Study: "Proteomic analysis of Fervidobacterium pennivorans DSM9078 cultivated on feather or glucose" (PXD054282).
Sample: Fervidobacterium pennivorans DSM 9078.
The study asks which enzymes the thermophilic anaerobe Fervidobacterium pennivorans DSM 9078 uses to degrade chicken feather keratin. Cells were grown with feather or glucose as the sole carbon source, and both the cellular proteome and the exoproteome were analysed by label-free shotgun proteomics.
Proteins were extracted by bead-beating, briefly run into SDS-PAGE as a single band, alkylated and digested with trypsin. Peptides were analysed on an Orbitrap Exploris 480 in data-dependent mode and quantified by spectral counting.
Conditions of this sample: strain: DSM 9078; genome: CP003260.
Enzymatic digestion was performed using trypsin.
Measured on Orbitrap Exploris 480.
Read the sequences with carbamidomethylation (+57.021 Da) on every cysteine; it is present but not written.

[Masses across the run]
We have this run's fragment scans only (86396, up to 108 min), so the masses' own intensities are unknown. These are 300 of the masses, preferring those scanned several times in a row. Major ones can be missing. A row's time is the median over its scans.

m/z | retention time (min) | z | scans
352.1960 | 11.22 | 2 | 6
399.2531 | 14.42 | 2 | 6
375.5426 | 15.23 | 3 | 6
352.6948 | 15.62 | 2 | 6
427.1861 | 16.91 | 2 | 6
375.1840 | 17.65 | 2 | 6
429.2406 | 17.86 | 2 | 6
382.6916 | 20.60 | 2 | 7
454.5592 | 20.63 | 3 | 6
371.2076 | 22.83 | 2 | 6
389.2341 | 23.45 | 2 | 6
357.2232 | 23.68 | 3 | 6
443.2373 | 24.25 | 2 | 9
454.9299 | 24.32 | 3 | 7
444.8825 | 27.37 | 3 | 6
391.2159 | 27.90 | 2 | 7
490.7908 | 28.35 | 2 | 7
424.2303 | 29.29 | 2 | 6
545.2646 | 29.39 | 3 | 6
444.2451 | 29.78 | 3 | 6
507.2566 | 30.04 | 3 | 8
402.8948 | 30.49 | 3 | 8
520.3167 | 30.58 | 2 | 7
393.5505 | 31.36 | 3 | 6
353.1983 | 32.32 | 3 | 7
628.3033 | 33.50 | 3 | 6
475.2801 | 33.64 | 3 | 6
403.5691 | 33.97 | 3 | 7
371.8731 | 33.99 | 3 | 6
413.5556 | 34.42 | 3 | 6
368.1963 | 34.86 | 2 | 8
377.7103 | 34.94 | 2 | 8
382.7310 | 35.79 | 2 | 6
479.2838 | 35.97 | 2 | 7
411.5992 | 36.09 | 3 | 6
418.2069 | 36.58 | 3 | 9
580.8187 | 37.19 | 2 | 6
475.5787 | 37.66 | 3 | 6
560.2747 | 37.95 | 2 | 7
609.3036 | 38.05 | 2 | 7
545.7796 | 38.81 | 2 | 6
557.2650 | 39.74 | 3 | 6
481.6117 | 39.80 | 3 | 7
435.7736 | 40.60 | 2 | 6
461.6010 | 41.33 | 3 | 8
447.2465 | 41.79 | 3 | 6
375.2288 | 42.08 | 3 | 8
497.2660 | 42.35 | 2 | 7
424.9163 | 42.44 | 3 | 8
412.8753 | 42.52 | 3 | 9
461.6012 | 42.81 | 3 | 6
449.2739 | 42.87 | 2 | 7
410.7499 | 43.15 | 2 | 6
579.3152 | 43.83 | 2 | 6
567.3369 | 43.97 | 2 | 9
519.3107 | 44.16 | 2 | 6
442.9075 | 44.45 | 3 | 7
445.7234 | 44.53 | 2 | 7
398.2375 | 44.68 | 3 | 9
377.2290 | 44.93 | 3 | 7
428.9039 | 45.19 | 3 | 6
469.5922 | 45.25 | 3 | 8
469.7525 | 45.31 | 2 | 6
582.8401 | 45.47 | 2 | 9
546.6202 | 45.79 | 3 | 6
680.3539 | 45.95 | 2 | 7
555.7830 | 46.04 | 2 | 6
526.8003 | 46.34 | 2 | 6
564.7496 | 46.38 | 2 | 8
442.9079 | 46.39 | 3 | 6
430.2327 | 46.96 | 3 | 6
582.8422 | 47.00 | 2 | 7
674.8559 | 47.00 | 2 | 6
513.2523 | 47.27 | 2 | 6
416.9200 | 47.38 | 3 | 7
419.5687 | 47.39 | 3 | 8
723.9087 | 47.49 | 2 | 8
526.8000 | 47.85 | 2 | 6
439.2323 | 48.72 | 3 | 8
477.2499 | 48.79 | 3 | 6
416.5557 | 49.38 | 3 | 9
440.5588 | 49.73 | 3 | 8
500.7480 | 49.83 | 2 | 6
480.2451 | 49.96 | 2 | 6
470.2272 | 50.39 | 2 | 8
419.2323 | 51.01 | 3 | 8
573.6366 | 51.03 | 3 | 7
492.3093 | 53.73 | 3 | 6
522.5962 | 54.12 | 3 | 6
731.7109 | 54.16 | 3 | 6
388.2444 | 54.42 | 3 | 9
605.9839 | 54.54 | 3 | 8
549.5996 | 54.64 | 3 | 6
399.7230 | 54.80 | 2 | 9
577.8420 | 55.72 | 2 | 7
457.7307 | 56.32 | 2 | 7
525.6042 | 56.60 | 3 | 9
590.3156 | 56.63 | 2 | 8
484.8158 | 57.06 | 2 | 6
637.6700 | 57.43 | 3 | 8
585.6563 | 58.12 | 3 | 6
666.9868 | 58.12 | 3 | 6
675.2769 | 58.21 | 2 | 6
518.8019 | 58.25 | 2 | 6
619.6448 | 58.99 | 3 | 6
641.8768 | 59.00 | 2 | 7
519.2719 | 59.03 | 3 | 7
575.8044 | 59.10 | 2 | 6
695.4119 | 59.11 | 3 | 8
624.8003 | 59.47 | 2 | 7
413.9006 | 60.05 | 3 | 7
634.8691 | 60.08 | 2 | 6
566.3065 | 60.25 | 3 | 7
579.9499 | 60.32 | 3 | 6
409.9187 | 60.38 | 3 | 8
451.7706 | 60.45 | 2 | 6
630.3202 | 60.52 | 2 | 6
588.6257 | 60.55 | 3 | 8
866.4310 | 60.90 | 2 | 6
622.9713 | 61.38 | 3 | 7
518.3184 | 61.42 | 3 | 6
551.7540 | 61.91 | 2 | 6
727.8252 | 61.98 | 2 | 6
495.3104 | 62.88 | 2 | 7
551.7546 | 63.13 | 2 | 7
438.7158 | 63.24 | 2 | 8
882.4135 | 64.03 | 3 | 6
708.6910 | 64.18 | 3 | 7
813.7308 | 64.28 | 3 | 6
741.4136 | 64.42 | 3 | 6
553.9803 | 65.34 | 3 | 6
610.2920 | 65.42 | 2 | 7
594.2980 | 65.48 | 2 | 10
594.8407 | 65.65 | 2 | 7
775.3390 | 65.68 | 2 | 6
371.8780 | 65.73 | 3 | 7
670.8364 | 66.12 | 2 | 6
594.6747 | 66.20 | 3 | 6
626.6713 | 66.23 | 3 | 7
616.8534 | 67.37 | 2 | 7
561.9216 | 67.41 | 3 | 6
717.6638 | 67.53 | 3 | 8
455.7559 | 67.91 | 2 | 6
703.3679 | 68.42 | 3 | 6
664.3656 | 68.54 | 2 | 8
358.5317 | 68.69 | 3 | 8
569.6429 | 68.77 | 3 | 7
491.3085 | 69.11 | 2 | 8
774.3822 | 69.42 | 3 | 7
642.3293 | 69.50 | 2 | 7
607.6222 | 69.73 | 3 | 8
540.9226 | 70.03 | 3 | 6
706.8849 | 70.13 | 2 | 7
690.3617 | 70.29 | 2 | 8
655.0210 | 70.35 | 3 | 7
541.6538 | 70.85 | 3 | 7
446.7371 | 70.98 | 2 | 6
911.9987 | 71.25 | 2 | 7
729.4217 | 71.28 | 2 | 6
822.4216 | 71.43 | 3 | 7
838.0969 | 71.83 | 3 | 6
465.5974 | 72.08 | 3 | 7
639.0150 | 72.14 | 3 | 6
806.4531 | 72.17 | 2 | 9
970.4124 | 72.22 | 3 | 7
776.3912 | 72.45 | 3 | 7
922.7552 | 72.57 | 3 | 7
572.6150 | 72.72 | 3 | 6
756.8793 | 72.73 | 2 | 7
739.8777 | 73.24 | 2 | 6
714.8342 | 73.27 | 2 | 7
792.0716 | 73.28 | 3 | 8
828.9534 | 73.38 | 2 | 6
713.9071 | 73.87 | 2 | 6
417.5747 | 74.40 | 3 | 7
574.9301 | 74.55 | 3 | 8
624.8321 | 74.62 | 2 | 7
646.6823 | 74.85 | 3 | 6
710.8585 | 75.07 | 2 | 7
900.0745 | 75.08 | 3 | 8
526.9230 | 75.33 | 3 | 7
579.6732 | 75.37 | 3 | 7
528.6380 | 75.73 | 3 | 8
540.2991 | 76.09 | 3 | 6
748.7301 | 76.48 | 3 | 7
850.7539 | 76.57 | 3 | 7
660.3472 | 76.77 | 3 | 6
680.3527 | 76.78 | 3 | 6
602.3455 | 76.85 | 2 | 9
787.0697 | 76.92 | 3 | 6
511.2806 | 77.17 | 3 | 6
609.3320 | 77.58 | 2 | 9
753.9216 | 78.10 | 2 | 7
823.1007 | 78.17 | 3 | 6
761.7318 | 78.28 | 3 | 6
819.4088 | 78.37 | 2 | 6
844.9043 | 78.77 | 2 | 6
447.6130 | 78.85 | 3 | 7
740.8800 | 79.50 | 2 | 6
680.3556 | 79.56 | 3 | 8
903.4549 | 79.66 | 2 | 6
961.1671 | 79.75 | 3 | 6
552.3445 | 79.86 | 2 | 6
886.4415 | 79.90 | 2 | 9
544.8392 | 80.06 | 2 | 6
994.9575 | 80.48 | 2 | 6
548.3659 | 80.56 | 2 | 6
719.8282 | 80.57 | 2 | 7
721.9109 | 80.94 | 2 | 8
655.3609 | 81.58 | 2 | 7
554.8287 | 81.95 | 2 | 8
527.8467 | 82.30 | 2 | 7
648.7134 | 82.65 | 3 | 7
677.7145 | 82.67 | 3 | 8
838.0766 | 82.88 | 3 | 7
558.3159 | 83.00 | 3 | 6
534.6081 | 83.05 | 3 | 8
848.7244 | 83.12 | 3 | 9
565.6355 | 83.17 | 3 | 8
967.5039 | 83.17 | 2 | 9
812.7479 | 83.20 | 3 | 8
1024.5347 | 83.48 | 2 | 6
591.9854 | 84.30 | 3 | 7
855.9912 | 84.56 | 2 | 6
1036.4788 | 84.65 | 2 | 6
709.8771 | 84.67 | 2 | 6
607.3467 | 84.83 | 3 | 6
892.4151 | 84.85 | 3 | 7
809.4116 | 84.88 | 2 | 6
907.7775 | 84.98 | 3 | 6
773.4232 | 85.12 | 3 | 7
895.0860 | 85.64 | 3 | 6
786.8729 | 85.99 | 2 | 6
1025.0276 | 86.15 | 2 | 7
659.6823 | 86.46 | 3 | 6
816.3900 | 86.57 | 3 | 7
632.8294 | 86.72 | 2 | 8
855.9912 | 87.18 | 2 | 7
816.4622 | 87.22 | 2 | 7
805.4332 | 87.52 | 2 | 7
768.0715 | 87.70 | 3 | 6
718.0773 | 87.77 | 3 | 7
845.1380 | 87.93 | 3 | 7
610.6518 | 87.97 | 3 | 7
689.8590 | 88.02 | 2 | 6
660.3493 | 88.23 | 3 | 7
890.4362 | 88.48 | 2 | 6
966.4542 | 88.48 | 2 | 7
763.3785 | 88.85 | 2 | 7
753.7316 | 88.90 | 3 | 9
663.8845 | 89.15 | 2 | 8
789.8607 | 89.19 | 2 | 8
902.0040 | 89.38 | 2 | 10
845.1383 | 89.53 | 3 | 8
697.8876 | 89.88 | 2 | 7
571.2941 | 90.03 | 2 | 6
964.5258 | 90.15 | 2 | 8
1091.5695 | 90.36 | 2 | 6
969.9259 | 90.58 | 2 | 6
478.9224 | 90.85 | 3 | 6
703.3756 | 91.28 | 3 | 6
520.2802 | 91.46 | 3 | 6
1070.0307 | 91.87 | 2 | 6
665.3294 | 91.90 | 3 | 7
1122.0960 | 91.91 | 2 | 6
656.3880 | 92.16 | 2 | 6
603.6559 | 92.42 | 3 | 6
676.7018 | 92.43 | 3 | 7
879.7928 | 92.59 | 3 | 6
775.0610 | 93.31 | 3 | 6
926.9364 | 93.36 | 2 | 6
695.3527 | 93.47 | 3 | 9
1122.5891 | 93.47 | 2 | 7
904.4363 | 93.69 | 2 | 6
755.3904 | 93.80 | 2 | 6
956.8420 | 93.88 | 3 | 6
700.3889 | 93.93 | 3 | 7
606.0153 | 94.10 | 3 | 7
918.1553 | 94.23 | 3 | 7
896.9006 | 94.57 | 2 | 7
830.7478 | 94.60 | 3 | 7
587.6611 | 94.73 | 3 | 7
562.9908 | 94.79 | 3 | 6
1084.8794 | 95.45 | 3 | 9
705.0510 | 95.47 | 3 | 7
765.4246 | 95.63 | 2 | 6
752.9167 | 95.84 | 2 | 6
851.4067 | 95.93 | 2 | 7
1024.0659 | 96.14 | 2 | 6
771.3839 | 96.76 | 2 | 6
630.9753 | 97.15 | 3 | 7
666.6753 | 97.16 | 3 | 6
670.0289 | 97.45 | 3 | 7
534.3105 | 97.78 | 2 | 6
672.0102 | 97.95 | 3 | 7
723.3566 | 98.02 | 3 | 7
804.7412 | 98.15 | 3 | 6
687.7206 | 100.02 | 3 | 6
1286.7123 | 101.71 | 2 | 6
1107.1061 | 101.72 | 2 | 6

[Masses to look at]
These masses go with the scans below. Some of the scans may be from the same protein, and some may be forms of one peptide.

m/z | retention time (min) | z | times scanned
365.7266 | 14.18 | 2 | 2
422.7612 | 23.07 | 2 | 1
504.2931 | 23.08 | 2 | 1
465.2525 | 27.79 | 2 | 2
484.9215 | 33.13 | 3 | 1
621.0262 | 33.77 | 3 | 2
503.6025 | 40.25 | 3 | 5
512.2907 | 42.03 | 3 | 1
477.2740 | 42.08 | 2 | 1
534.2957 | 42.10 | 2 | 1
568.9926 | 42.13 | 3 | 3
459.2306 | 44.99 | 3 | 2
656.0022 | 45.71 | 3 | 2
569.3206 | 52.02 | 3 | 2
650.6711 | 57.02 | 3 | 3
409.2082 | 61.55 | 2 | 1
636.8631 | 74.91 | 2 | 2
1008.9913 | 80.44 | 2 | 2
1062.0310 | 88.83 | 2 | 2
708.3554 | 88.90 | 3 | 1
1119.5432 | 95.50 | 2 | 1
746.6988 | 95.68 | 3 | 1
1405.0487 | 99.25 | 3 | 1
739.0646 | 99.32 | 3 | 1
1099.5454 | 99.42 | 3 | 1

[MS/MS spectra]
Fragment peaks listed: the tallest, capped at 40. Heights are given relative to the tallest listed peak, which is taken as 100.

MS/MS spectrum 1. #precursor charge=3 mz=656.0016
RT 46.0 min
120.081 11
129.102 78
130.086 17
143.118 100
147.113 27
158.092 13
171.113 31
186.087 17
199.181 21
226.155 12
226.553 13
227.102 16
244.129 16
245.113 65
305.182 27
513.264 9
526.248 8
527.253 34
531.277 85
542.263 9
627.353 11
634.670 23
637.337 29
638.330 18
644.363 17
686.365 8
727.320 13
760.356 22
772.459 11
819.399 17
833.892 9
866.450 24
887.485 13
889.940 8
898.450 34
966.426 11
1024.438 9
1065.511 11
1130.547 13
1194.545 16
Identified fragments: 147.11 y1 +K, 305.18 y3 +GT, 531.28 y5 +PE, 644.36 y6 +I, 772.46 y7 +K, 887.49 y8 +D, 898.45 y15^2+, 171.11 b2 +AV, 819.40 b7, 966.43 b8 +M[Oxidation], 1194.55 b10 +LD, 129.10 y1-H2O, 130.09 y1-NH3, 513.26 y5-H2O, 866.45 y15-CH4SO^2+, 889.94 y15-NH3^2+, 686.37 b6-H2O, 1130.55 b10-CH4SO, 143.12 a2, 634.67 p-CH4SO^3+, 227.10 internal-PE, 244.13 internal-DK, 120.08 imm(F)
Candidate: AVTFREDM[Oxidation]LDKIPEGTK
Conf.: 99%
From: Aspartate carbamoyltransferase (Ferpe_0278, H9UA76)

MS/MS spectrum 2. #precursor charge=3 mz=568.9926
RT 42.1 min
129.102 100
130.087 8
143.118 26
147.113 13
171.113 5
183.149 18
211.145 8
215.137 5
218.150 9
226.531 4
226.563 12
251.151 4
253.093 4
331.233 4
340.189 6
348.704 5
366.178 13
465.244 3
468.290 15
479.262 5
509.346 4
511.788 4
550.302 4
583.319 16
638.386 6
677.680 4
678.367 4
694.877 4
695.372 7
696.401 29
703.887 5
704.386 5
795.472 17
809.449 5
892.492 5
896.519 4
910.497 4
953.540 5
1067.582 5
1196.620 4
Identified fragments: 147.11 y1 +K, 218.15 y2 +A, 331.23 y3 +I, 468.29 y4 +H, 583.32 y5 +D, 696.40 y6 +I, 348.70 y6^2+, 795.47 y7 +V, 896.52 y8 +T, 953.54 y9 +G, 1067.58 y10 +N, 1196.62 y11 +E, 703.89 y13^2+ +PI, 171.11 b2 +GI, 509.35 b5 +KPI, 638.39 b6 +E, 809.45 b8 +NG, 910.50 b9 +T, 129.10 y1-H2O, 130.09 y1-NH3, 340.19 y6-NH3^2+, 694.88 y13-H2O^2+, 695.37 y13-NH3^2+, 892.49 b9-H2O, 143.12 a2, 183.15 internal-PI-CO, 211.15 internal-PI, 251.15 internal-HI, 253.09 internal-DH, 366.18 internal-IDH, 465.24 internal-VIDH, 479.26 internal-IDHI, 704.39 y13^2+ M+1
Candidate: GIKPIENGTVIDHIAK
Conf.: 99%
From: Aspartate carbamoyltransferase (Ferpe_0278, H9UA76)

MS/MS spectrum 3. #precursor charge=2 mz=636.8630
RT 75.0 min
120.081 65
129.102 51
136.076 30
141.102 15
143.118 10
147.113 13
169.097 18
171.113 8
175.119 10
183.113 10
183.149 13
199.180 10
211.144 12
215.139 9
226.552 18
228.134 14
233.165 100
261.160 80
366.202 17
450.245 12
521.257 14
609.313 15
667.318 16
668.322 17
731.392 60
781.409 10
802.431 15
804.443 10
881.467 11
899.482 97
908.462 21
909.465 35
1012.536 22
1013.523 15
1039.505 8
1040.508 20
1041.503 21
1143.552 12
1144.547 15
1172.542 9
Identified fragments: 147.11 y1 +K, 521.26 y5, 731.39 y7 +PI, 366.20 y7^2+, 802.43 y8 +A, 899.48 y9 +P, 450.25 y9^2+, 261.16 b2 +FI, 129.10 y1-H2O, 881.47 y9-H2O, 233.17 a2, 141.10 internal-PA-CO, 169.10 internal-PA, 183.15 internal-IP-CO, 211.14 internal-IP, 215.14 internal-IT, 120.08 imm(F)
Candidate: FIIPAPITDGTK
Conf.: 99%
From: Aspartate carbamoyltransferase (Ferpe_0278, H9UA76)

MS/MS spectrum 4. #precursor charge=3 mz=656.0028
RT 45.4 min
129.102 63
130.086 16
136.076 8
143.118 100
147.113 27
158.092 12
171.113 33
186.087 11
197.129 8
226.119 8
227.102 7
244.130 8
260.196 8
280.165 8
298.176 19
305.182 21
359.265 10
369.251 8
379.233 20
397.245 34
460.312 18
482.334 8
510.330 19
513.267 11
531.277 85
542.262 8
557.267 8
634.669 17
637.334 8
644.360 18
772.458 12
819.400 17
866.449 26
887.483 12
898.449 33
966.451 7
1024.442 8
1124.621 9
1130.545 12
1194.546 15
Same precursor as scan 1. Shared peaks include that scan's b10, y1, y3, y5, y6, y7, y8 and y15^2+.
Identified fragments: 147.11 y1 +K, 305.18 y3 +GT, 531.28 y5 +PE, 644.36 y6 +I, 772.46 y7 +K, 887.48 y8 +D, 898.45 y15^2+, 171.11 b2 +AV, 819.40 b7, 1194.55 b10 +M[Oxidation]LD, 129.10 y1-H2O, 130.09 y1-NH3, 513.27 y5-H2O, 866.45 y15-CH4SO^2+, 1130.55 b10-CH4SO, 143.12 a2, 634.67 p-CH4SO^3+, 227.10 internal-PE, 244.13 internal-DK
Candidate: AVTFREDM[Oxidation]LDKIPEGTK
Conf.: 99%
From: Aspartate carbamoyltransferase (Ferpe_0278, H9UA76)

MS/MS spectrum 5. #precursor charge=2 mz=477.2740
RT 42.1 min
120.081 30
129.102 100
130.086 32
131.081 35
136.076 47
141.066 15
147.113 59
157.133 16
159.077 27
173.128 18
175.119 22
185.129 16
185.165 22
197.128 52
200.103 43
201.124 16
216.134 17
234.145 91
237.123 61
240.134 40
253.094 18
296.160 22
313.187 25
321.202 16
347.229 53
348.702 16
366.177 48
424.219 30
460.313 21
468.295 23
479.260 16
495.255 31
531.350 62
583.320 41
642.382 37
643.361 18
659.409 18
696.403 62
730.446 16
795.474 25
Relative to scan 2, this peptide measures about 751.42 Da lighter. Recurring here: scan 2's y1, y4, y5, y6, y6^2+ and y7. Shifted by that mass: that scan's b9 to 159.08 (b2 here).
Identified fragments: 147.11 y1 +K, 468.30 y4 +HIA, 583.32 y5 +D, 696.40 y6 +I, 348.70 y6^2+, 795.47 y7 +V, 159.08 b2 +GT, 129.10 y1-H2O, 130.09 y1-NH3, 201.12 y2-NH3, 141.07 b2-H2O, 240.13 b3-H2O, 131.08 a2, 366.18 internal-IDH, 479.26 internal-IDHI
Candidate: GTVIDHIAK
Conf.: 99%
From: Aspartate carbamoyltransferase (Ferpe_0278, H9UA76)

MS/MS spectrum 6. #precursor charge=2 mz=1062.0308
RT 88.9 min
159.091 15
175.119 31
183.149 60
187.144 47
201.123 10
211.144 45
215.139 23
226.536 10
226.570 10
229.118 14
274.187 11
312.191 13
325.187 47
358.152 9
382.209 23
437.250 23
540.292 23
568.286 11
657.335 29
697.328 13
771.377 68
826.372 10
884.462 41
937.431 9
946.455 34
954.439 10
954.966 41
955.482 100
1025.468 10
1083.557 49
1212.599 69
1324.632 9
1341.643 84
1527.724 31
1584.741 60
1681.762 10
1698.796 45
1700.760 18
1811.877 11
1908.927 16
Identified fragments: 175.12 y1 +R, 274.19 y2 +V, 437.25 y3 +Y, 657.34 y5 +GY, 771.38 y6 +N, 884.46 y7 +I, 1083.56 y9 +QA, 1212.60 y10 +E, 1341.64 y11 +E, 1527.72 y12 +W, 1584.74 y13 +G, 1698.80 y14 +N, 1811.88 y15 +L, 1908.93 y16 +P, 954.97 y16^2+, 215.14 b2 +TL, 312.19 b3 +P, 1681.76 y14-NH3, 946.46 y16-NH3^2+, 187.14 a2, 183.15 internal-LP-CO, 211.14 internal-LP, 325.19 internal-PLN, 358.15 internal-NGW, 382.21 internal-PLNG, 568.29 internal-PLNGW, 697.33 internal-PLNGWE, 159.09 imm(W)
Candidate: TLPLNGWEEQAINGYYVR
Conf.: 99%
From: Aspartate carbamoyltransferase (Ferpe_0278, H9UA76)

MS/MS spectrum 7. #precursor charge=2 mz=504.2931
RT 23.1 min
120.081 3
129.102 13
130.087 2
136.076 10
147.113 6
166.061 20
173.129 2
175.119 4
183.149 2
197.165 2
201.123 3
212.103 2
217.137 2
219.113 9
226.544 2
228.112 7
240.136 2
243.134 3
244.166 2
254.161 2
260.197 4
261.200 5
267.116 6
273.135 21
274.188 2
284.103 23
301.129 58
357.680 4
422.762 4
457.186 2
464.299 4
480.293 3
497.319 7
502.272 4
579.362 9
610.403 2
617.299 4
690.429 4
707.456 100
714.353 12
Identified fragments: 147.11 y1 +K, 244.17 y2 +P, 497.32 y4 +PR, 610.40 y5 +L, 707.46 y6 +P, 422.76 y7^2+ +H, 301.13 b2 +YH, 129.10 y1-H2O, 130.09 y1-NH3, 480.29 y4-NH3, 690.43 y6-NH3, 273.14 a2, 254.16 internal-PR, 464.30 internal-PLPR, 136.08 imm(Y)
Candidate: YHPLPRPK
Conf.: 99%
From: Aspartate carbamoyltransferase (Ferpe_0278, H9UA76)

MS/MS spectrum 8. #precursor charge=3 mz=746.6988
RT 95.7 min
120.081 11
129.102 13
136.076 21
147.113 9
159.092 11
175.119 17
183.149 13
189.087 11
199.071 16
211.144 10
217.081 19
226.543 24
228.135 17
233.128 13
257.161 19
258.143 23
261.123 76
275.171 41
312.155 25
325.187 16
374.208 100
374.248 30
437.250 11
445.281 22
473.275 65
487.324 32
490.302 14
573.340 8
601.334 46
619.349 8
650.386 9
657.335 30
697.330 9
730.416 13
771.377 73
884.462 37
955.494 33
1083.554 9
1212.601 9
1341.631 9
Compared with scan 6, the neutral mass is about 115.03 Da heavier. Recurring here: that scan's y1, y3, y5, y6, y7, y9, y10 and y11.
Identified fragments: 175.12 y1 +R, 437.25 y3 +YV, 657.34 y5 +GY, 771.38 y6 +N, 884.46 y7 +I, 955.49 y8 +A, 1083.55 y9 +Q, 1212.60 y10 +E, 1341.63 y11 +E, 217.08 b2 +DT, 257.16 y2-NH3, 199.07 b2-H2O, 312.16 b3-H2O, 189.09 a2, 325.19 internal-PLN, 697.33 internal-PLNGWE, 136.08 imm(Y), 159.09 imm(W)
Candidate: DTLPLNGWEEQAINGYYVR
Conf.: 99%
From: Aspartate carbamoyltransferase (Ferpe_0278, H9UA76)

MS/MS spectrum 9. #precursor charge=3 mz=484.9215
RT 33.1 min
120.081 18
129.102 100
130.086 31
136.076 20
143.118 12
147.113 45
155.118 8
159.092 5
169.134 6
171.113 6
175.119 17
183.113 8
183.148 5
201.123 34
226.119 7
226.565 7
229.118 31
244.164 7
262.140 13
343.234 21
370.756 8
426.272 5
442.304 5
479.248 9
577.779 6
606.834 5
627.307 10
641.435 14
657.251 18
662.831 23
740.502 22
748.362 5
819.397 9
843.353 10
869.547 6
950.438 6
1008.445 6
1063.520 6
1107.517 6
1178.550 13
Identified fragments: 147.11 y1 +K, 262.14 y2 +D, 577.78 y9^2+, 662.83 y11^2+ +AV, 129.10 y1-H2O, 130.09 y1-NH3, 183.11 b2-NH3, 479.25 p-NH3^3+, 120.08 imm(F)
Candidate: KAVTFREDMLDK
Conf.: 90%
From: Aspartate carbamoyltransferase (Ferpe_0278, H9UA76)

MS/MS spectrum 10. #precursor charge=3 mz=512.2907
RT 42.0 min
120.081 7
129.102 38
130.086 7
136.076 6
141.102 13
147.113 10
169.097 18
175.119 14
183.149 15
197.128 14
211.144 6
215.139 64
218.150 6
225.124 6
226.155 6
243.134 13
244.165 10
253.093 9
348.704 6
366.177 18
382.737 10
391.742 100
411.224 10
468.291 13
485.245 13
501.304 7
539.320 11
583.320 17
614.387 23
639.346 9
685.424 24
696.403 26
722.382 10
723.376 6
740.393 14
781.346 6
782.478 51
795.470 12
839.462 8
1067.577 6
Against scan 2, this peptide measures about 170.11 Da lighter. Recurring here: that scan's y1, y2, y5, y6, y6^2+ and y7. Shifted by that mass: that scan's b8 to 639.35 (b6 here), b9 to 740.39 (b7 here).
Identified fragments: 147.11 y1 +K, 218.15 y2 +A, 583.32 y5 +DHI, 696.40 y6 +I, 348.70 y6^2+, 795.47 y7 +V, 226.16 b2 +KP, 639.35 b6, 740.39 b7 +T, 839.46 b8 +V, 1067.58 b10 +ID, 129.10 y1-H2O, 130.09 y1-NH3, 722.38 b7-H2O, 366.18 internal-IDH
Candidate: KPIENGTVIDHIAK
Conf.: 99%
From: Aspartate carbamoyltransferase (Ferpe_0278, H9UA76)

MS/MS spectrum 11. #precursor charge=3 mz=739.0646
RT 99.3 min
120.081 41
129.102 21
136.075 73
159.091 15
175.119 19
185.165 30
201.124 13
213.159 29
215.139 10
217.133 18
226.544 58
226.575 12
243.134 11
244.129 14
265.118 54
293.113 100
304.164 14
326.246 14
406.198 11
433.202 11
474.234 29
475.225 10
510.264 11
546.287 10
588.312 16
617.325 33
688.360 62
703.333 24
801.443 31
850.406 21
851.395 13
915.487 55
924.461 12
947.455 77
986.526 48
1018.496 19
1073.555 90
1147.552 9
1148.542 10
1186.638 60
Identified fragments: 244.13 y2 +PQ, 588.31 y5 +TSR, 703.33 y6 +D, 850.41 y7 +F, 947.46 y8 +P, 474.23 y8^2+, 1018.50 y9 +A, 1147.55 y10 +E, 213.16 b2 +IV, 326.25 b3 +L, 986.53 b19^2+, 185.17 a2, 120.08 imm(F)
Candidate: IVLLSMLGGALEAPFDTSRPQ
Conf.: 90%
From: Aspartate carbamoyltransferase (Ferpe_0278, H9UA76)

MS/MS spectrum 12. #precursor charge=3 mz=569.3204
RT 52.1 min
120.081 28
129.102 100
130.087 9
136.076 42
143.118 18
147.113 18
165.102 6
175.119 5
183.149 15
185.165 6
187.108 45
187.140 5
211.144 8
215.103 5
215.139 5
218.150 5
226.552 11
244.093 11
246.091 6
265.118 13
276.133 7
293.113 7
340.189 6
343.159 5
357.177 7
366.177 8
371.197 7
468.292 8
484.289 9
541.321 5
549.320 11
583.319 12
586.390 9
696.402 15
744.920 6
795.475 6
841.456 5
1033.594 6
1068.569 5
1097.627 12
Against scan 2, this peptide measures about 0.98 Da heavier. Recurring here: scan 2's y1, y2, y4, y5, y6 and y7. Moved by the same mass: scan 2's y10 to 1068.57.
Identified fragments: 147.11 y1 +K, 218.15 y2 +A, 468.29 y4 +HI, 583.32 y5 +D, 696.40 y6 +I, 795.48 y7 +V, 1068.57 y10 +N[Deamidated]GT, 129.10 y1-H2O, 130.09 y1-NH3, 340.19 y6-NH3^2+, 143.12 a2, 366.18 internal-IDH
Candidate: GIKPIEN[Deamidated]GTVIDHIAK
Conf.: 85%
From: Aspartate carbamoyltransferase (Ferpe_0278, H9UA76)

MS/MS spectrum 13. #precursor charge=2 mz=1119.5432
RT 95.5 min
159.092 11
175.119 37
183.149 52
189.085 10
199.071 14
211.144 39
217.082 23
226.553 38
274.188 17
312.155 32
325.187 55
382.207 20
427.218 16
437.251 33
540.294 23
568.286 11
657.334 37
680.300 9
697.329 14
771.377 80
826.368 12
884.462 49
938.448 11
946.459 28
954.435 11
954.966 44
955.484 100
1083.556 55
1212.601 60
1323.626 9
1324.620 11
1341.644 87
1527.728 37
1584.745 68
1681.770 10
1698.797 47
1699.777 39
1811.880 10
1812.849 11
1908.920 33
The same neutral mass as scan 8, in a different charge state and at about the same time. Recurring here: that scan's y1, y3, y5, y6, y7, y9, y10 and y11.
Identified fragments: 175.12 y1 +R, 274.19 y2 +V, 437.25 y3 +Y, 657.33 y5 +GY, 771.38 y6 +N, 884.46 y7 +I, 1083.56 y9 +QA, 1212.60 y10 +E, 1341.64 y11 +E, 1527.73 y12 +W, 1584.75 y13 +G, 1698.80 y14 +N, 1811.88 y15 +L, 1908.92 y16 +P, 954.97 y16^2+, 217.08 b2 +DT, 427.22 b4 +LP, 1323.63 y11-H2O, 1324.62 y11-NH3, 1681.77 y14-NH3, 946.46 y16-NH3^2+, 199.07 b2-H2O, 312.16 b3-H2O, 189.09 a2, 183.15 internal-LP-CO, 211.14 internal-LP, 325.19 internal-PLN, 382.21 internal-PLNG, 568.29 internal-PLNGW, 697.33 internal-PLNGWE, 159.09 imm(W)
Candidate: DTLPLNGWEEQAINGYYVR
Conf.: 99%
From: Aspartate carbamoyltransferase (Ferpe_0278, H9UA76)

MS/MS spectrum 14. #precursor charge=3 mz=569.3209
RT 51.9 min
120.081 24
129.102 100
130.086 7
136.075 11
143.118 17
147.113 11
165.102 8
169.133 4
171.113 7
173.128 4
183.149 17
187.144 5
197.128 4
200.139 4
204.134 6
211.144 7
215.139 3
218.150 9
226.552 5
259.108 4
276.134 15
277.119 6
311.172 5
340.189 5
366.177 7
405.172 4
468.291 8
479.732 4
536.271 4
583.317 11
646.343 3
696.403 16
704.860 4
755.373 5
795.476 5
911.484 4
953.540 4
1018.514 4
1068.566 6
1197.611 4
The same precursor as scan 12 and at about the same time. The peaks in common include that scan's y1, y2, y4, y5, y6, y7 and y10.
Identified fragments: 147.11 y1 +K, 218.15 y2 +A, 468.29 y4 +HI, 583.32 y5 +D, 696.40 y6 +I, 795.48 y7 +V, 953.54 y9 +GT, 1068.57 y10 +N[Deamidated], 1197.61 y11 +E, 171.11 b2 +GI, 911.48 b9, 129.10 y1-H2O, 130.09 y1-NH3, 200.14 y2-H2O, 340.19 y6-NH3^2+, 143.12 a2, 366.18 internal-IDH
Candidate: GIKPIEN[Deamidated]GTVIDHIAK
Conf.: 98%
From: Aspartate carbamoyltransferase (Ferpe_0278, H9UA76)

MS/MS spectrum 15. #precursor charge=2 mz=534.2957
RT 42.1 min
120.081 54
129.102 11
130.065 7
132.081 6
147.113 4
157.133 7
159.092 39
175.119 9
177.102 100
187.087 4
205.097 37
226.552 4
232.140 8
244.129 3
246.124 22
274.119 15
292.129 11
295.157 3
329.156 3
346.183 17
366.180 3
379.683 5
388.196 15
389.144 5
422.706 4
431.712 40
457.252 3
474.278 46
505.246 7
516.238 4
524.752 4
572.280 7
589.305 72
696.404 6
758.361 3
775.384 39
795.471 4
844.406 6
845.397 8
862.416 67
Identified fragments: 147.11 y1 +K, 696.40 y6, 795.47 y7 +V, 129.10 y1-H2O
Candidate: NGTVIDHIAK
Conf.: 45%
From: Aspartate carbamoyltransferase (Ferpe_0278, H9UA76), if the peptide is right

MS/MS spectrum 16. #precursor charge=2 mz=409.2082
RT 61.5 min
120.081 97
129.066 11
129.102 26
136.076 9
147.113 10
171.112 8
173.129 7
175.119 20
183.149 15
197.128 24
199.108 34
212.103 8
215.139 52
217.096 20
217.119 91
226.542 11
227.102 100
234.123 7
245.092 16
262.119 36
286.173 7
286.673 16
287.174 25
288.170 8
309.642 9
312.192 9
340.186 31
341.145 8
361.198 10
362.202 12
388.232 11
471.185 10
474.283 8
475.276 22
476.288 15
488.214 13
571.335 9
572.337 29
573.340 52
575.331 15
Identified fragments: 217.12 y2 +PT, 262.12 b2 +FN, 488.21 b4 +PE, 199.11 y2-H2O, 312.19 y3-H2O, 245.09 b2-NH3, 471.19 b4-NH3, 234.12 a2, 340.19 internal-PEI, 341.15 internal-NPE, 120.08 imm(F)
Candidate: FNPEIPT
Conf.: 90%
From: Aspartate carbamoyltransferase (Ferpe_0278, H9UA76)

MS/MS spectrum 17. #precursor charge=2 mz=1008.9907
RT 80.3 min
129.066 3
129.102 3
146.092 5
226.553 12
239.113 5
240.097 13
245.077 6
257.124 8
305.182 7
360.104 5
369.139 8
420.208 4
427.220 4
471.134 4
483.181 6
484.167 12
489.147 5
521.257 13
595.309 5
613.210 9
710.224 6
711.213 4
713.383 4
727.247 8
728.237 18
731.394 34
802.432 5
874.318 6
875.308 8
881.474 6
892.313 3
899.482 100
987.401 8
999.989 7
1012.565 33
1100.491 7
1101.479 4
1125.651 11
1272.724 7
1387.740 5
Compared with scan 3, this peptide measures about 744.26 Da heavier. The peaks in common include scan 3's y5, y7, y8 and y9.
Identified fragments: 305.18 y3 +GTK, 420.21 y4 +D, 521.26 y5 +T, 731.39 y7 +PI, 802.43 y8 +A, 899.48 y9 +P, 1012.57 y10 +I, 1125.65 y11 +I, 1272.72 y12 +F, 1387.74 y13 +D, 257.12 b2 +QQ, 129.10 y1-H2O, 713.38 y7-H2O, 881.47 y9-H2O, 239.11 b2-H2O, 240.10 b2-NH3, 369.14 b3-NH3, 483.18 b4-H2O, 484.17 b4-NH3, 613.21 b5-NH3, 727.25 b6-H2O, 728.24 b6-NH3, 874.32 b7-H2O, 875.31 b7-NH3, 987.40 b8-H2O, 1100.49 b9-H2O, 1101.48 b9-NH3, 999.99 p-H2O^2+, 245.08 internal-ED, 360.10 internal-DED, 427.22 internal-PITD, 489.15 internal-EDED, 595.31 internal-PAPITD
Candidate: QQEDEDFIIPAPITDGTK
Conf.: 99%
From: Aspartate carbamoyltransferase (Ferpe_0278, H9UA76)

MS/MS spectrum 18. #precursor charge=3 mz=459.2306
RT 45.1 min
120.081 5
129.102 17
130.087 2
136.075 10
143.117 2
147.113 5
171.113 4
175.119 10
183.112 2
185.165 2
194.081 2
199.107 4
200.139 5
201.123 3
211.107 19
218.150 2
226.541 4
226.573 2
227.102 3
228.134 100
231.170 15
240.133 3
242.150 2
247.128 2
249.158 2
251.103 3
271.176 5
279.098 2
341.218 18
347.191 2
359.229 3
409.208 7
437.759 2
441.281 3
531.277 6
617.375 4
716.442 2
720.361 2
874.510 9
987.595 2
Identified fragments: 147.11 y1 +K, 531.28 y5, 129.10 y1-H2O, 130.09 y1-NH3
Candidate: EDMLDKIPEGTK
Conf.: 60%
From: Aspartate carbamoyltransferase (Ferpe_0278, H9UA76), if the peptide is right

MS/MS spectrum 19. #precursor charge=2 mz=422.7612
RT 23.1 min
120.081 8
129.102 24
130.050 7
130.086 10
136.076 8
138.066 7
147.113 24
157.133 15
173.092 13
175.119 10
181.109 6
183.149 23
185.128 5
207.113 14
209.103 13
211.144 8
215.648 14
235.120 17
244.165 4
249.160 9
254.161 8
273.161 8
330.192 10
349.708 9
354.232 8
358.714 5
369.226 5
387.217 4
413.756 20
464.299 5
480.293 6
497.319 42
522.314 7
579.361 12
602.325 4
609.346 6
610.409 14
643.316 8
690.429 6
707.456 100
Against scan 7, the neutral mass is about 163.06 Da lighter. Shared peaks include scan 7's y1, y2, y4, y5 and y6.
Identified fragments: 147.11 y1 +K, 244.17 y2 +P, 497.32 y4 +PR, 249.16 y4^2+, 610.41 y5 +L, 707.46 y6 +P, 354.23 y6^2+, 235.12 b2 +HP, 349.71 b6^2+, 129.10 y1-H2O, 130.09 y1-NH3, 480.29 y4-NH3, 690.43 y6-NH3, 330.19 b3-H2O, 413.76 p-H2O^2+, 183.15 internal-PL-CO, 211.14 internal-PL, 254.16 internal-PR, 464.30 internal-PLPR
Candidate: HPLPRPK
Conf.: 98%
From: Aspartate carbamoyltransferase (Ferpe_0278, H9UA76)

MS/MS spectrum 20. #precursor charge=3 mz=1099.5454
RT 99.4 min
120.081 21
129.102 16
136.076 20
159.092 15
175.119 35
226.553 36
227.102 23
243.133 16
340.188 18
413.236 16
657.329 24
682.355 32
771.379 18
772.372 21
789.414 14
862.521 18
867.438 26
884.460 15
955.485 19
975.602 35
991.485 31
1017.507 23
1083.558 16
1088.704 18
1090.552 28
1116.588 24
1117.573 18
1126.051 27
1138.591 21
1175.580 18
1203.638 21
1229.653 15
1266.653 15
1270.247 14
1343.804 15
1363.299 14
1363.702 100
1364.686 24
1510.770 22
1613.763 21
Relative to scan 8, this peptide measures about 1058.54 Da heavier. Shared peaks include that scan's y1, y5, y6, y7, y8 and y9.
Identified fragments: 175.12 y1 +R, 657.33 y5, 771.38 y6 +N, 884.46 y7 +I, 955.49 y8 +A, 1083.56 y9 +Q, 867.44 y7-NH3, 340.19 internal-PEI, 120.08 imm(F), 136.08 imm(Y), 159.09 imm(W)
Candidate: FNPEIPTFLDTLPLNGWEEQAINGYYVR
Conf.: 60%
From: Aspartate carbamoyltransferase (Ferpe_0278, H9UA76), if the peptide is right

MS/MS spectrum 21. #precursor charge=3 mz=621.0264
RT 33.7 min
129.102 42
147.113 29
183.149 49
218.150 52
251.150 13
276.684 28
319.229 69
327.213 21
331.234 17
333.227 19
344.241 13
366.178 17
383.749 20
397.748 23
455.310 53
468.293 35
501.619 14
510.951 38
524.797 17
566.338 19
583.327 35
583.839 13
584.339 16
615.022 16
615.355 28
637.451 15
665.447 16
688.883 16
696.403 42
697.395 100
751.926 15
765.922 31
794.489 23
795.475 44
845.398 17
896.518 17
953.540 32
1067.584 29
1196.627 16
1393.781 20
Against scan 2, this peptide measures about 156.10 Da heavier. The peaks in common include that scan's y3, y4, y6, y7, y8, y9, y10 and y11. Shifted by that mass: that scan's b2 to 327.21 (b3 here), b5 to 665.45 (b6 here), b6 to 794.49 (b7 here).
Identified fragments: 147.11 y1 +K, 218.15 y2 +A, 331.23 y3 +I, 468.29 y4 +H, 696.40 y6 +ID, 795.48 y7 +V, 896.52 y8 +T, 953.54 y9 +G, 1067.58 y10 +N, 1196.63 y11 +E, 327.21 b3 +RGI, 455.31 b4 +K, 276.68 b5^2+ +P, 665.45 b6 +I, 333.23 b6^2+, 794.49 b7 +E, 397.75 b7^2+, 1393.78 b13, 697.40 b13^2+, 765.92 b14^2+ +H, 129.10 y1-H2O, 524.80 b10-H2O^2+, 688.88 b13-NH3^2+, 637.45 a6, 615.02 p-H2O^3+, 615.36 p-NH3^3+, 251.15 internal-HI, 366.18 internal-IDH
Candidate: RGIKPIENGTVIDHIAK
Conf.: 99%
From: Aspartate carbamoyltransferase (Ferpe_0278, H9UA76)

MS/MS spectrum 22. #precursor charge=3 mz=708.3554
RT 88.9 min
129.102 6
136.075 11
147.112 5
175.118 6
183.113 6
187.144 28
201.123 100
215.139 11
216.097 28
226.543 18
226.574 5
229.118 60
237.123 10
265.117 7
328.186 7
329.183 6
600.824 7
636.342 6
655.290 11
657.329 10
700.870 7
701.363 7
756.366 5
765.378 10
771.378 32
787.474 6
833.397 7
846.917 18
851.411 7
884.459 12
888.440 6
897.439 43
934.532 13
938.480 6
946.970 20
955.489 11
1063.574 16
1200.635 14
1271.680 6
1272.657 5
The same neutral mass as scan 6, in a different charge state and at about the same time. Shared peaks include that scan's b2, y1, y5, y6 and y7.
Identified fragments: 175.12 y1 +R, 657.33 y5, 771.38 y6 +N, 884.46 y7 +I, 955.49 y8 +A, 215.14 b2 +TL, 938.48 y8-NH3, 897.44 y15-H2O^2+, 187.14 a2, 136.08 imm(Y)
Candidate: TLPLNGWEEQAINGYYVR
Conf.: 90%
From: Aspartate carbamoyltransferase (Ferpe_0278, H9UA76)

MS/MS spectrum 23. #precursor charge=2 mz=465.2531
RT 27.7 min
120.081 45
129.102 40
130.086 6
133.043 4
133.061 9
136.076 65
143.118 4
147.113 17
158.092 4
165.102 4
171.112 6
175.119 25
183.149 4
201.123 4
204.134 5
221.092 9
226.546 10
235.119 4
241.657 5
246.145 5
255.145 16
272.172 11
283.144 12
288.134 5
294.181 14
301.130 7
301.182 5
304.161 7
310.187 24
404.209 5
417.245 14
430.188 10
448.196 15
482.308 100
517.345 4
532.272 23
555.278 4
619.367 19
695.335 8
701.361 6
Identified fragments: 175.12 y1 +R, 272.17 y2 +P, 482.31 y4 +PL, 241.66 y4^2+, 619.37 y5 +H, 310.19 y5^2+, 448.20 b3 +FYH, 158.09 y1-NH3, 255.15 y2-NH3, 430.19 b3-H2O, 283.14 a2, 235.12 internal-HP, 301.13 internal-YH, 120.08 imm(F), 136.08 imm(Y)
Candidate: FYHPLPR
Conf.: 90%
From: Aspartate carbamoyltransferase (Ferpe_0278, H9UA76)

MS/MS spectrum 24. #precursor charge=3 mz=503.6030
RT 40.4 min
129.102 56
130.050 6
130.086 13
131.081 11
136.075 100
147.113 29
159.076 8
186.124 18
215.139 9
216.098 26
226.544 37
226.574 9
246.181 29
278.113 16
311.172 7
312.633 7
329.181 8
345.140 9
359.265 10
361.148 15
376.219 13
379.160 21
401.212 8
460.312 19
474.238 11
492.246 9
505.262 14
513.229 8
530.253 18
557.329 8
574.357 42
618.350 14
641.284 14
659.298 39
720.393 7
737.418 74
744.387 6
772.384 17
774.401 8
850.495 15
Identified fragments: 147.11 y1 +K, 246.18 y2 +V, 359.27 y3 +I, 460.31 y4 +T, 574.36 y5 +N, 737.42 y6 +Y, 850.50 y7 +I, 186.12 b2 +GK, 401.21 b4 +SQ, 530.25 b5 +E, 659.30 b6 +E, 772.38 b7 +I, 129.10 y1-H2O, 130.09 y1-NH3, 557.33 y5-NH3, 720.39 y6-NH3, 513.23 b5-NH3, 641.28 b6-H2O, 744.39 a7, 215.14 internal-TI, 216.10 internal-SQ, 278.11 internal-YN, 311.17 internal-NTI-H2O, 329.18 internal-NTI, 345.14 internal-SQE, 361.15 internal-YNT-H2O, 379.16 internal-YNT, 492.25 internal-IYNT, 136.08 imm(Y)
Candidate: GKSQEEIYNTIVK
Conf.: 99%
From: Aspartate carbamoyltransferase (Ferpe_0278, H9UA76)
Looks chimeric with: SATKVTADIIEAGTK (3+, m/z 502.28): 159.08 b2, 376.22 y4, 505.26 y5, 618.35 y6, 774.40 b8

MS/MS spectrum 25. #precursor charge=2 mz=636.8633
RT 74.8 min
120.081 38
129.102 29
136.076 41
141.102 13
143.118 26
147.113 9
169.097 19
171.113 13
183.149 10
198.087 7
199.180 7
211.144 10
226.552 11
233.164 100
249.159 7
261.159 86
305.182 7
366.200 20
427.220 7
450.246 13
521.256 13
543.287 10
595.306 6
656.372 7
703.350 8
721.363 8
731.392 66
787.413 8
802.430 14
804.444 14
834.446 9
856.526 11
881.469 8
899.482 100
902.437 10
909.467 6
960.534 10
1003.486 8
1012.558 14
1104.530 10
The same precursor as scan 3 and at about the same time. Recurring here: scan 3's b2, y1, y5, y7, y7^2+, y8, y9 and y9^2+.
Identified fragments: 147.11 y1 +K, 305.18 y3 +GT, 521.26 y5 +TD, 731.39 y7 +PI, 366.20 y7^2+, 802.43 y8 +A, 899.48 y9 +P, 450.25 y9^2+, 1012.56 y10 +I, 261.16 b2 +FI, 129.10 y1-H2O, 881.47 y9-H2O, 233.16 a2, 141.10 internal-PA-CO, 169.10 internal-PA, 183.15 internal-IP-CO, 211.14 internal-IP, 427.22 internal-PITD, 595.31 internal-PAPITD, 120.08 imm(F)
Candidate: FIIPAPITDGTK
Conf.: 99%
From: Aspartate carbamoyltransferase (Ferpe_0278, H9UA76)

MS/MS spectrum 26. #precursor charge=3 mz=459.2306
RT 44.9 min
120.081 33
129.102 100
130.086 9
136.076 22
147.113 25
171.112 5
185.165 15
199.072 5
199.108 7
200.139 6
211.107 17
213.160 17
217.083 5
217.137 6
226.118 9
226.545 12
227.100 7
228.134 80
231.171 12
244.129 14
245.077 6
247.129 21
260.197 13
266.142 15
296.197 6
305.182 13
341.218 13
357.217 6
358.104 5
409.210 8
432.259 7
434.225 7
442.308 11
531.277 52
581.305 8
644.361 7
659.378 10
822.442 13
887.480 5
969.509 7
Against scan 1, this peptide measures about 590.31 Da lighter. Recurring here: scan 1's y1, y3, y5, y6 and y8.
Identified fragments: 147.11 y1 +K, 305.18 y3 +GT, 434.23 y4 +E, 531.28 y5 +P, 266.14 y5^2+, 644.36 y6 +I, 887.48 y8 +DK, 245.08 b2 +ED, 129.10 y1-H2O, 130.09 y1-NH3, 358.10 b3-H2O, 217.08 a2
Candidate: EDMLDKIPEGTK
Conf.: 99%
From: Aspartate carbamoyltransferase (Ferpe_0278, H9UA76)
Looks chimeric with: MKFFYNLERK (3+, m/z 459.24): 432.26 y3, 659.38 y5, 822.44 y6, 969.51 y7

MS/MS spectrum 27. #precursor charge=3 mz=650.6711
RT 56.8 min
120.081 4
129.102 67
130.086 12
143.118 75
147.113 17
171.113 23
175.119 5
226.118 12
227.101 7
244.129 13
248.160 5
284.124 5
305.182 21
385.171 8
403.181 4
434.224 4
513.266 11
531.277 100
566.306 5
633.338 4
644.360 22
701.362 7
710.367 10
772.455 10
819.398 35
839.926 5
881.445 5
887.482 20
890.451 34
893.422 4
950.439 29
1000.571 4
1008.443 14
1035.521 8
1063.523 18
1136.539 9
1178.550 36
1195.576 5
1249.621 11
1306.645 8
Compared with scan 1, the neutral mass is about 15.99 Da lighter. Recurring here: scan 1's b2, b7, y1, y3, y5, y6, y7 and y8. Shifted by that mass, divided by the ion's charge: scan 1's b8 to 950.44, b10 to 1178.55, y15^2+ to 890.45.
Identified fragments: 147.11 y1 +K, 248.16 y2 +T, 305.18 y3 +G, 434.22 y4 +E, 531.28 y5 +P, 644.36 y6 +I, 772.46 y7 +K, 887.48 y8 +D, 1000.57 y9 +L, 566.31 y10^2+ +M, 839.93 y14^2+, 890.45 y15^2+ +T, 171.11 b2 +AV, 819.40 b7, 950.44 b8 +M, 1063.52 b9 +L, 1178.55 b10 +D, 1306.65 b11 +K, 710.37 b12^2+ +I, 129.10 y1-H2O, 130.09 y1-NH3, 513.27 y5-H2O, 881.45 y15-H2O^2+, 701.36 b12-H2O^2+, 143.12 a2, 1035.52 a9, 227.10 internal-PE, 244.13 internal-DK, 284.12 internal-PEG, 385.17 internal-PEGT, 120.08 imm(F)
Candidate: AVTFREDMLDKIPEGTK
Conf.: 99%
From: Aspartate carbamoyltransferase (Ferpe_0278, H9UA76)

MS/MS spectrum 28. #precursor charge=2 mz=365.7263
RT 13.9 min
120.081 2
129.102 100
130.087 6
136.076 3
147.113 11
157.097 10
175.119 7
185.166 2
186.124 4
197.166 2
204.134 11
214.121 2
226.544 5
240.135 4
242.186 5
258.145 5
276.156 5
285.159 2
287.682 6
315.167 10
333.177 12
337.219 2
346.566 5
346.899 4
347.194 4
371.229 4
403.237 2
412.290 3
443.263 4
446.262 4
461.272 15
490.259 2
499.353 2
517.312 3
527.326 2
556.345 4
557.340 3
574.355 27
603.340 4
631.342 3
Identified fragments: 147.11 y1 +K, 204.13 y2 +G, 333.18 y3 +E, 461.27 y4 +K, 574.36 y5 +L, 287.68 y5^2+, 337.22 y6^2+ +V, 157.10 b2 +GV, 130.09 y1-NH3, 186.12 y2-H2O, 315.17 y3-H2O, 443.26 y4-H2O, 556.35 y5-H2O, 129.10 a2, 242.19 a3, 240.14 internal-KE-H2O, 258.15 internal-KE, 371.23 internal-LKE
Candidate: GVLKEGK
Conf.: 99%
From: Aspartate carbamoyltransferase (Ferpe_0278, H9UA76)

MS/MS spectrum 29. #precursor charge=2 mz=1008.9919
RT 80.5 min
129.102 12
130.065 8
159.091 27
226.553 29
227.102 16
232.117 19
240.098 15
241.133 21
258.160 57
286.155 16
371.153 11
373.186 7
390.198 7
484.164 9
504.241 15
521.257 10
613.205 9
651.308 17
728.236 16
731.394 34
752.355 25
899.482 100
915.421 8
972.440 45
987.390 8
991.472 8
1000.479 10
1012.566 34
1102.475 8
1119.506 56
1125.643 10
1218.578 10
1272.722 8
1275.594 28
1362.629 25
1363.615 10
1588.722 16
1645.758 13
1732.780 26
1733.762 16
The same precursor as scan 17 and at about the same time. Recurring here: that scan's y5, y7, y9, y10, y11 and y12.
Identified fragments: 521.26 y5, 731.39 y7 +PI, 899.48 y9 +PA, 1012.57 y10 +I, 1125.64 y11 +I, 1272.72 y12 +F, 129.10 y1-H2O, 240.10 b2-NH3, 484.16 b4-NH3, 613.21 b5-NH3, 728.24 b6-NH3, 1000.48 p-NH3^2+
Candidate: QQEDEDFIIPAPITDGTK
Conf.: 90%
From: Aspartate carbamoyltransferase (Ferpe_0278, H9UA76)

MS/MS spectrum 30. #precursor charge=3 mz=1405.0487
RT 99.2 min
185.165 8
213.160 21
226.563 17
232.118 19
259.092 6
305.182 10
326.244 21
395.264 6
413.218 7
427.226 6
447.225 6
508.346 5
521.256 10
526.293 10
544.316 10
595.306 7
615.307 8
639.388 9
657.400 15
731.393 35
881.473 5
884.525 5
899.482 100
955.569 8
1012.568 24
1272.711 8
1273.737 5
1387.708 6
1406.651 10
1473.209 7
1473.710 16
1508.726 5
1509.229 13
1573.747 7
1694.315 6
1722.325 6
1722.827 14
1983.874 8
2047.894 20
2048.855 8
Compared with scan 11, this peptide measures about 1997.95 Da heavier. Recurring here: scan 11's b2 and b3. Moved by the same mass, divided by the ion's charge: scan 11's y8^2+ to 1473.21 (y26^2+ here).
Identified fragments: 305.18 y3 +GTK, 521.26 y5 +TD, 731.39 y7 +PI, 899.48 y9 +PA, 1012.57 y10 +I, 1272.71 y12 +FI, 1473.21 y26^2+, 1508.73 y27^2+ +A, 1722.33 y32^2+, 213.16 b2 +IV, 326.24 b3 +L, 657.40 b6 +LSM, 884.53 b9 +LGG, 955.57 b10 +A, 881.47 y9-H2O, 508.35 b5-H2O, 639.39 b6-H2O, 185.17 a2, 395.26 internal-IIPA, 595.31 internal-PAPITD, 1473.71 y26^2+ M+1, 1509.23 y27^2+ M+1, 1722.83 y32^2+ M+1
Candidate: IVLLSMLGGALEAPFDTSRPQQQEDEDFIIPAPITDGTK
Conf.: 90%
From: Aspartate carbamoyltransferase (Ferpe_0278, H9UA76)

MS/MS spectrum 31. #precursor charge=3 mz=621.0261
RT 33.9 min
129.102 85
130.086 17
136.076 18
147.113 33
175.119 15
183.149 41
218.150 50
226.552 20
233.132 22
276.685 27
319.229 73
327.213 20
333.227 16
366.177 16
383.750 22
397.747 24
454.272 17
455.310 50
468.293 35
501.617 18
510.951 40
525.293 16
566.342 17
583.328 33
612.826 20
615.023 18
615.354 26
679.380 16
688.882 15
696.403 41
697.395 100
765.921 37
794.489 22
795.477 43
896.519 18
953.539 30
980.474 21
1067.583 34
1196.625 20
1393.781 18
The same precursor as scan 21 and at about the same time. The peaks in common include scan 21's y2, y4, y6, y7, y8, y9, y10 and y11.
Identified fragments: 147.11 y1 +K, 218.15 y2 +A, 468.29 y4 +HI, 696.40 y6 +ID, 795.48 y7 +V, 896.52 y8 +T, 953.54 y9 +G, 1067.58 y10 +N, 1196.63 y11 +E, 327.21 b3 +RGI, 455.31 b4 +K, 276.69 b5^2+ +P, 333.23 b6^2+ +I, 794.49 b7 +E, 397.75 b7^2+, 1393.78 b13, 697.40 b13^2+, 765.92 b14^2+ +H, 129.10 y1-H2O, 130.09 y1-NH3, 679.38 y6-NH3, 525.29 b10-NH3^2+, 688.88 b13-NH3^2+, 615.02 p-H2O^3+, 615.35 p-NH3^3+, 366.18 internal-IDH
Candidate: RGIKPIENGTVIDHIAK
Conf.: 99%
From: Aspartate carbamoyltransferase (Ferpe_0278, H9UA76)

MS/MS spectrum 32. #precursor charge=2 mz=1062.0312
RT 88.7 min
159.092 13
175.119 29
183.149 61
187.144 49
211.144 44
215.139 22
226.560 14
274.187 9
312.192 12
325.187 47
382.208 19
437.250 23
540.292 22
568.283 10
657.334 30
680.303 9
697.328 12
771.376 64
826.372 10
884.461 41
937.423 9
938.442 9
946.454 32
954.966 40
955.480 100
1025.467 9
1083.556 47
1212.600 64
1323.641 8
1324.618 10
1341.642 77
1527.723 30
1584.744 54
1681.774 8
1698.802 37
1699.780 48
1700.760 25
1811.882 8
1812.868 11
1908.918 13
The same precursor as scan 6 and at about the same time. Shared peaks include that scan's y9, y10, y11, y12, y13, y15, y16 and y16^2+.
Identified fragments: 175.12 y1 +R, 274.19 y2 +V, 437.25 y3 +Y, 657.33 y5 +GY, 771.38 y6 +N, 884.46 y7 +I, 1083.56 y9 +QA, 1212.60 y10 +E, 1341.64 y11 +E, 1527.72 y12 +W, 1584.74 y13 +G, 1811.88 y15 +LN, 1908.92 y16 +P, 954.97 y16^2+, 215.14 b2 +TL, 312.19 b3 +P, 1323.64 y11-H2O, 1324.62 y11-NH3, 1681.77 y14-NH3, 946.45 y16-NH3^2+, 187.14 a2, 183.15 internal-LP-CO, 211.14 internal-LP, 325.19 internal-PLN, 382.21 internal-PLNG, 568.28 internal-PLNGW, 697.33 internal-PLNGWE, 159.09 imm(W)
Candidate: TLPLNGWEEQAINGYYVR
Conf.: 99%
From: Aspartate carbamoyltransferase (Ferpe_0278, H9UA76)

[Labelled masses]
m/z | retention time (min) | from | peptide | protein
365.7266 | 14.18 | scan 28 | GVLKEGK | Aspartate carbamoyltransferase (H9UA76)
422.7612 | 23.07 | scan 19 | HPLPRPK | Aspartate carbamoyltransferase (H9UA76)
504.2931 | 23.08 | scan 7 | YHPLPRPK | Aspartate carbamoyltransferase (H9UA76)
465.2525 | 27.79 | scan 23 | FYHPLPR | Aspartate carbamoyltransferase (H9UA76)
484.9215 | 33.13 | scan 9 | KAVTFREDMLDK | Aspartate carbamoyltransferase (H9UA76)
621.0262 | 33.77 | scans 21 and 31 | RGIKPIENGTVIDHIAK | Aspartate carbamoyltransferase (H9UA76)
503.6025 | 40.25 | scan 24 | GKSQEEIYNTIVK | Aspartate carbamoyltransferase (H9UA76)
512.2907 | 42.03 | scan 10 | KPIENGTVIDHIAK | Aspartate carbamoyltransferase (H9UA76)
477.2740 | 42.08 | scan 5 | GTVIDHIAK | Aspartate carbamoyltransferase (H9UA76)
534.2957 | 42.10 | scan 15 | NGTVIDHIAK (only a guess) | Aspartate carbamoyltransferase (H9UA76), if the peptide is right
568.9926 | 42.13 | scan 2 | GIKPIENGTVIDHIAK | Aspartate carbamoyltransferase (H9UA76)
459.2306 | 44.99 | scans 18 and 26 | EDMLDKIPEGTK | Aspartate carbamoyltransferase (H9UA76)
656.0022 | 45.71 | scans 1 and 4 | AVTFREDM[Oxidation]LDKIPEGTK | Aspartate carbamoyltransferase (H9UA76)
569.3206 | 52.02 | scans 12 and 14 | GIKPIEN[Deamidated]GTVIDHIAK | Aspartate carbamoyltransferase (H9UA76)
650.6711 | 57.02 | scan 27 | AVTFREDMLDKIPEGTK | Aspartate carbamoyltransferase (H9UA76)
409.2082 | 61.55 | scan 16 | FNPEIPT | Aspartate carbamoyltransferase (H9UA76)
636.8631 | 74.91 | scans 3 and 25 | FIIPAPITDGTK | Aspartate carbamoyltransferase (H9UA76)
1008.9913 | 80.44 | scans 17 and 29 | QQEDEDFIIPAPITDGTK | Aspartate carbamoyltransferase (H9UA76)
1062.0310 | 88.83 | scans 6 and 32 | TLPLNGWEEQAINGYYVR | Aspartate carbamoyltransferase (H9UA76)
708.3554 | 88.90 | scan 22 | TLPLNGWEEQAINGYYVR | Aspartate carbamoyltransferase (H9UA76)
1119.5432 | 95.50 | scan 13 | DTLPLNGWEEQAINGYYVR | Aspartate carbamoyltransferase (H9UA76)
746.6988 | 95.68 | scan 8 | DTLPLNGWEEQAINGYYVR | Aspartate carbamoyltransferase (H9UA76)
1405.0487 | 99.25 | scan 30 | IVLLSMLGGALEAPFDTSRPQQQEDEDFIIPAPITDGTK | Aspartate carbamoyltransferase (H9UA76)
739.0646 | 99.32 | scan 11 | IVLLSMLGGALEAPFDTSRPQ | Aspartate carbamoyltransferase (H9UA76)
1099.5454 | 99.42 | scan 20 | FNPEIPTFLDTLPLNGWEEQAINGYYVR (uncertain) | Aspartate carbamoyltransferase (H9UA76), if the peptide is right

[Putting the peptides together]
- Scans 1, 2, 3, 4, 5, 6, 7, 8, 9, 10, 11, 12, 13, 14, 16, 17, 19, 21, 22, 23, 24, 25, 26, 27, 28, 29, 30, 31 and 32: 19 peptides of Aspartate carbamoyltransferase (Ferpe_0278, H9UA76). These scans cover residues 269-302 and 305-399 of its 522 residues. Scans 15, 18 and 20 may belong here too.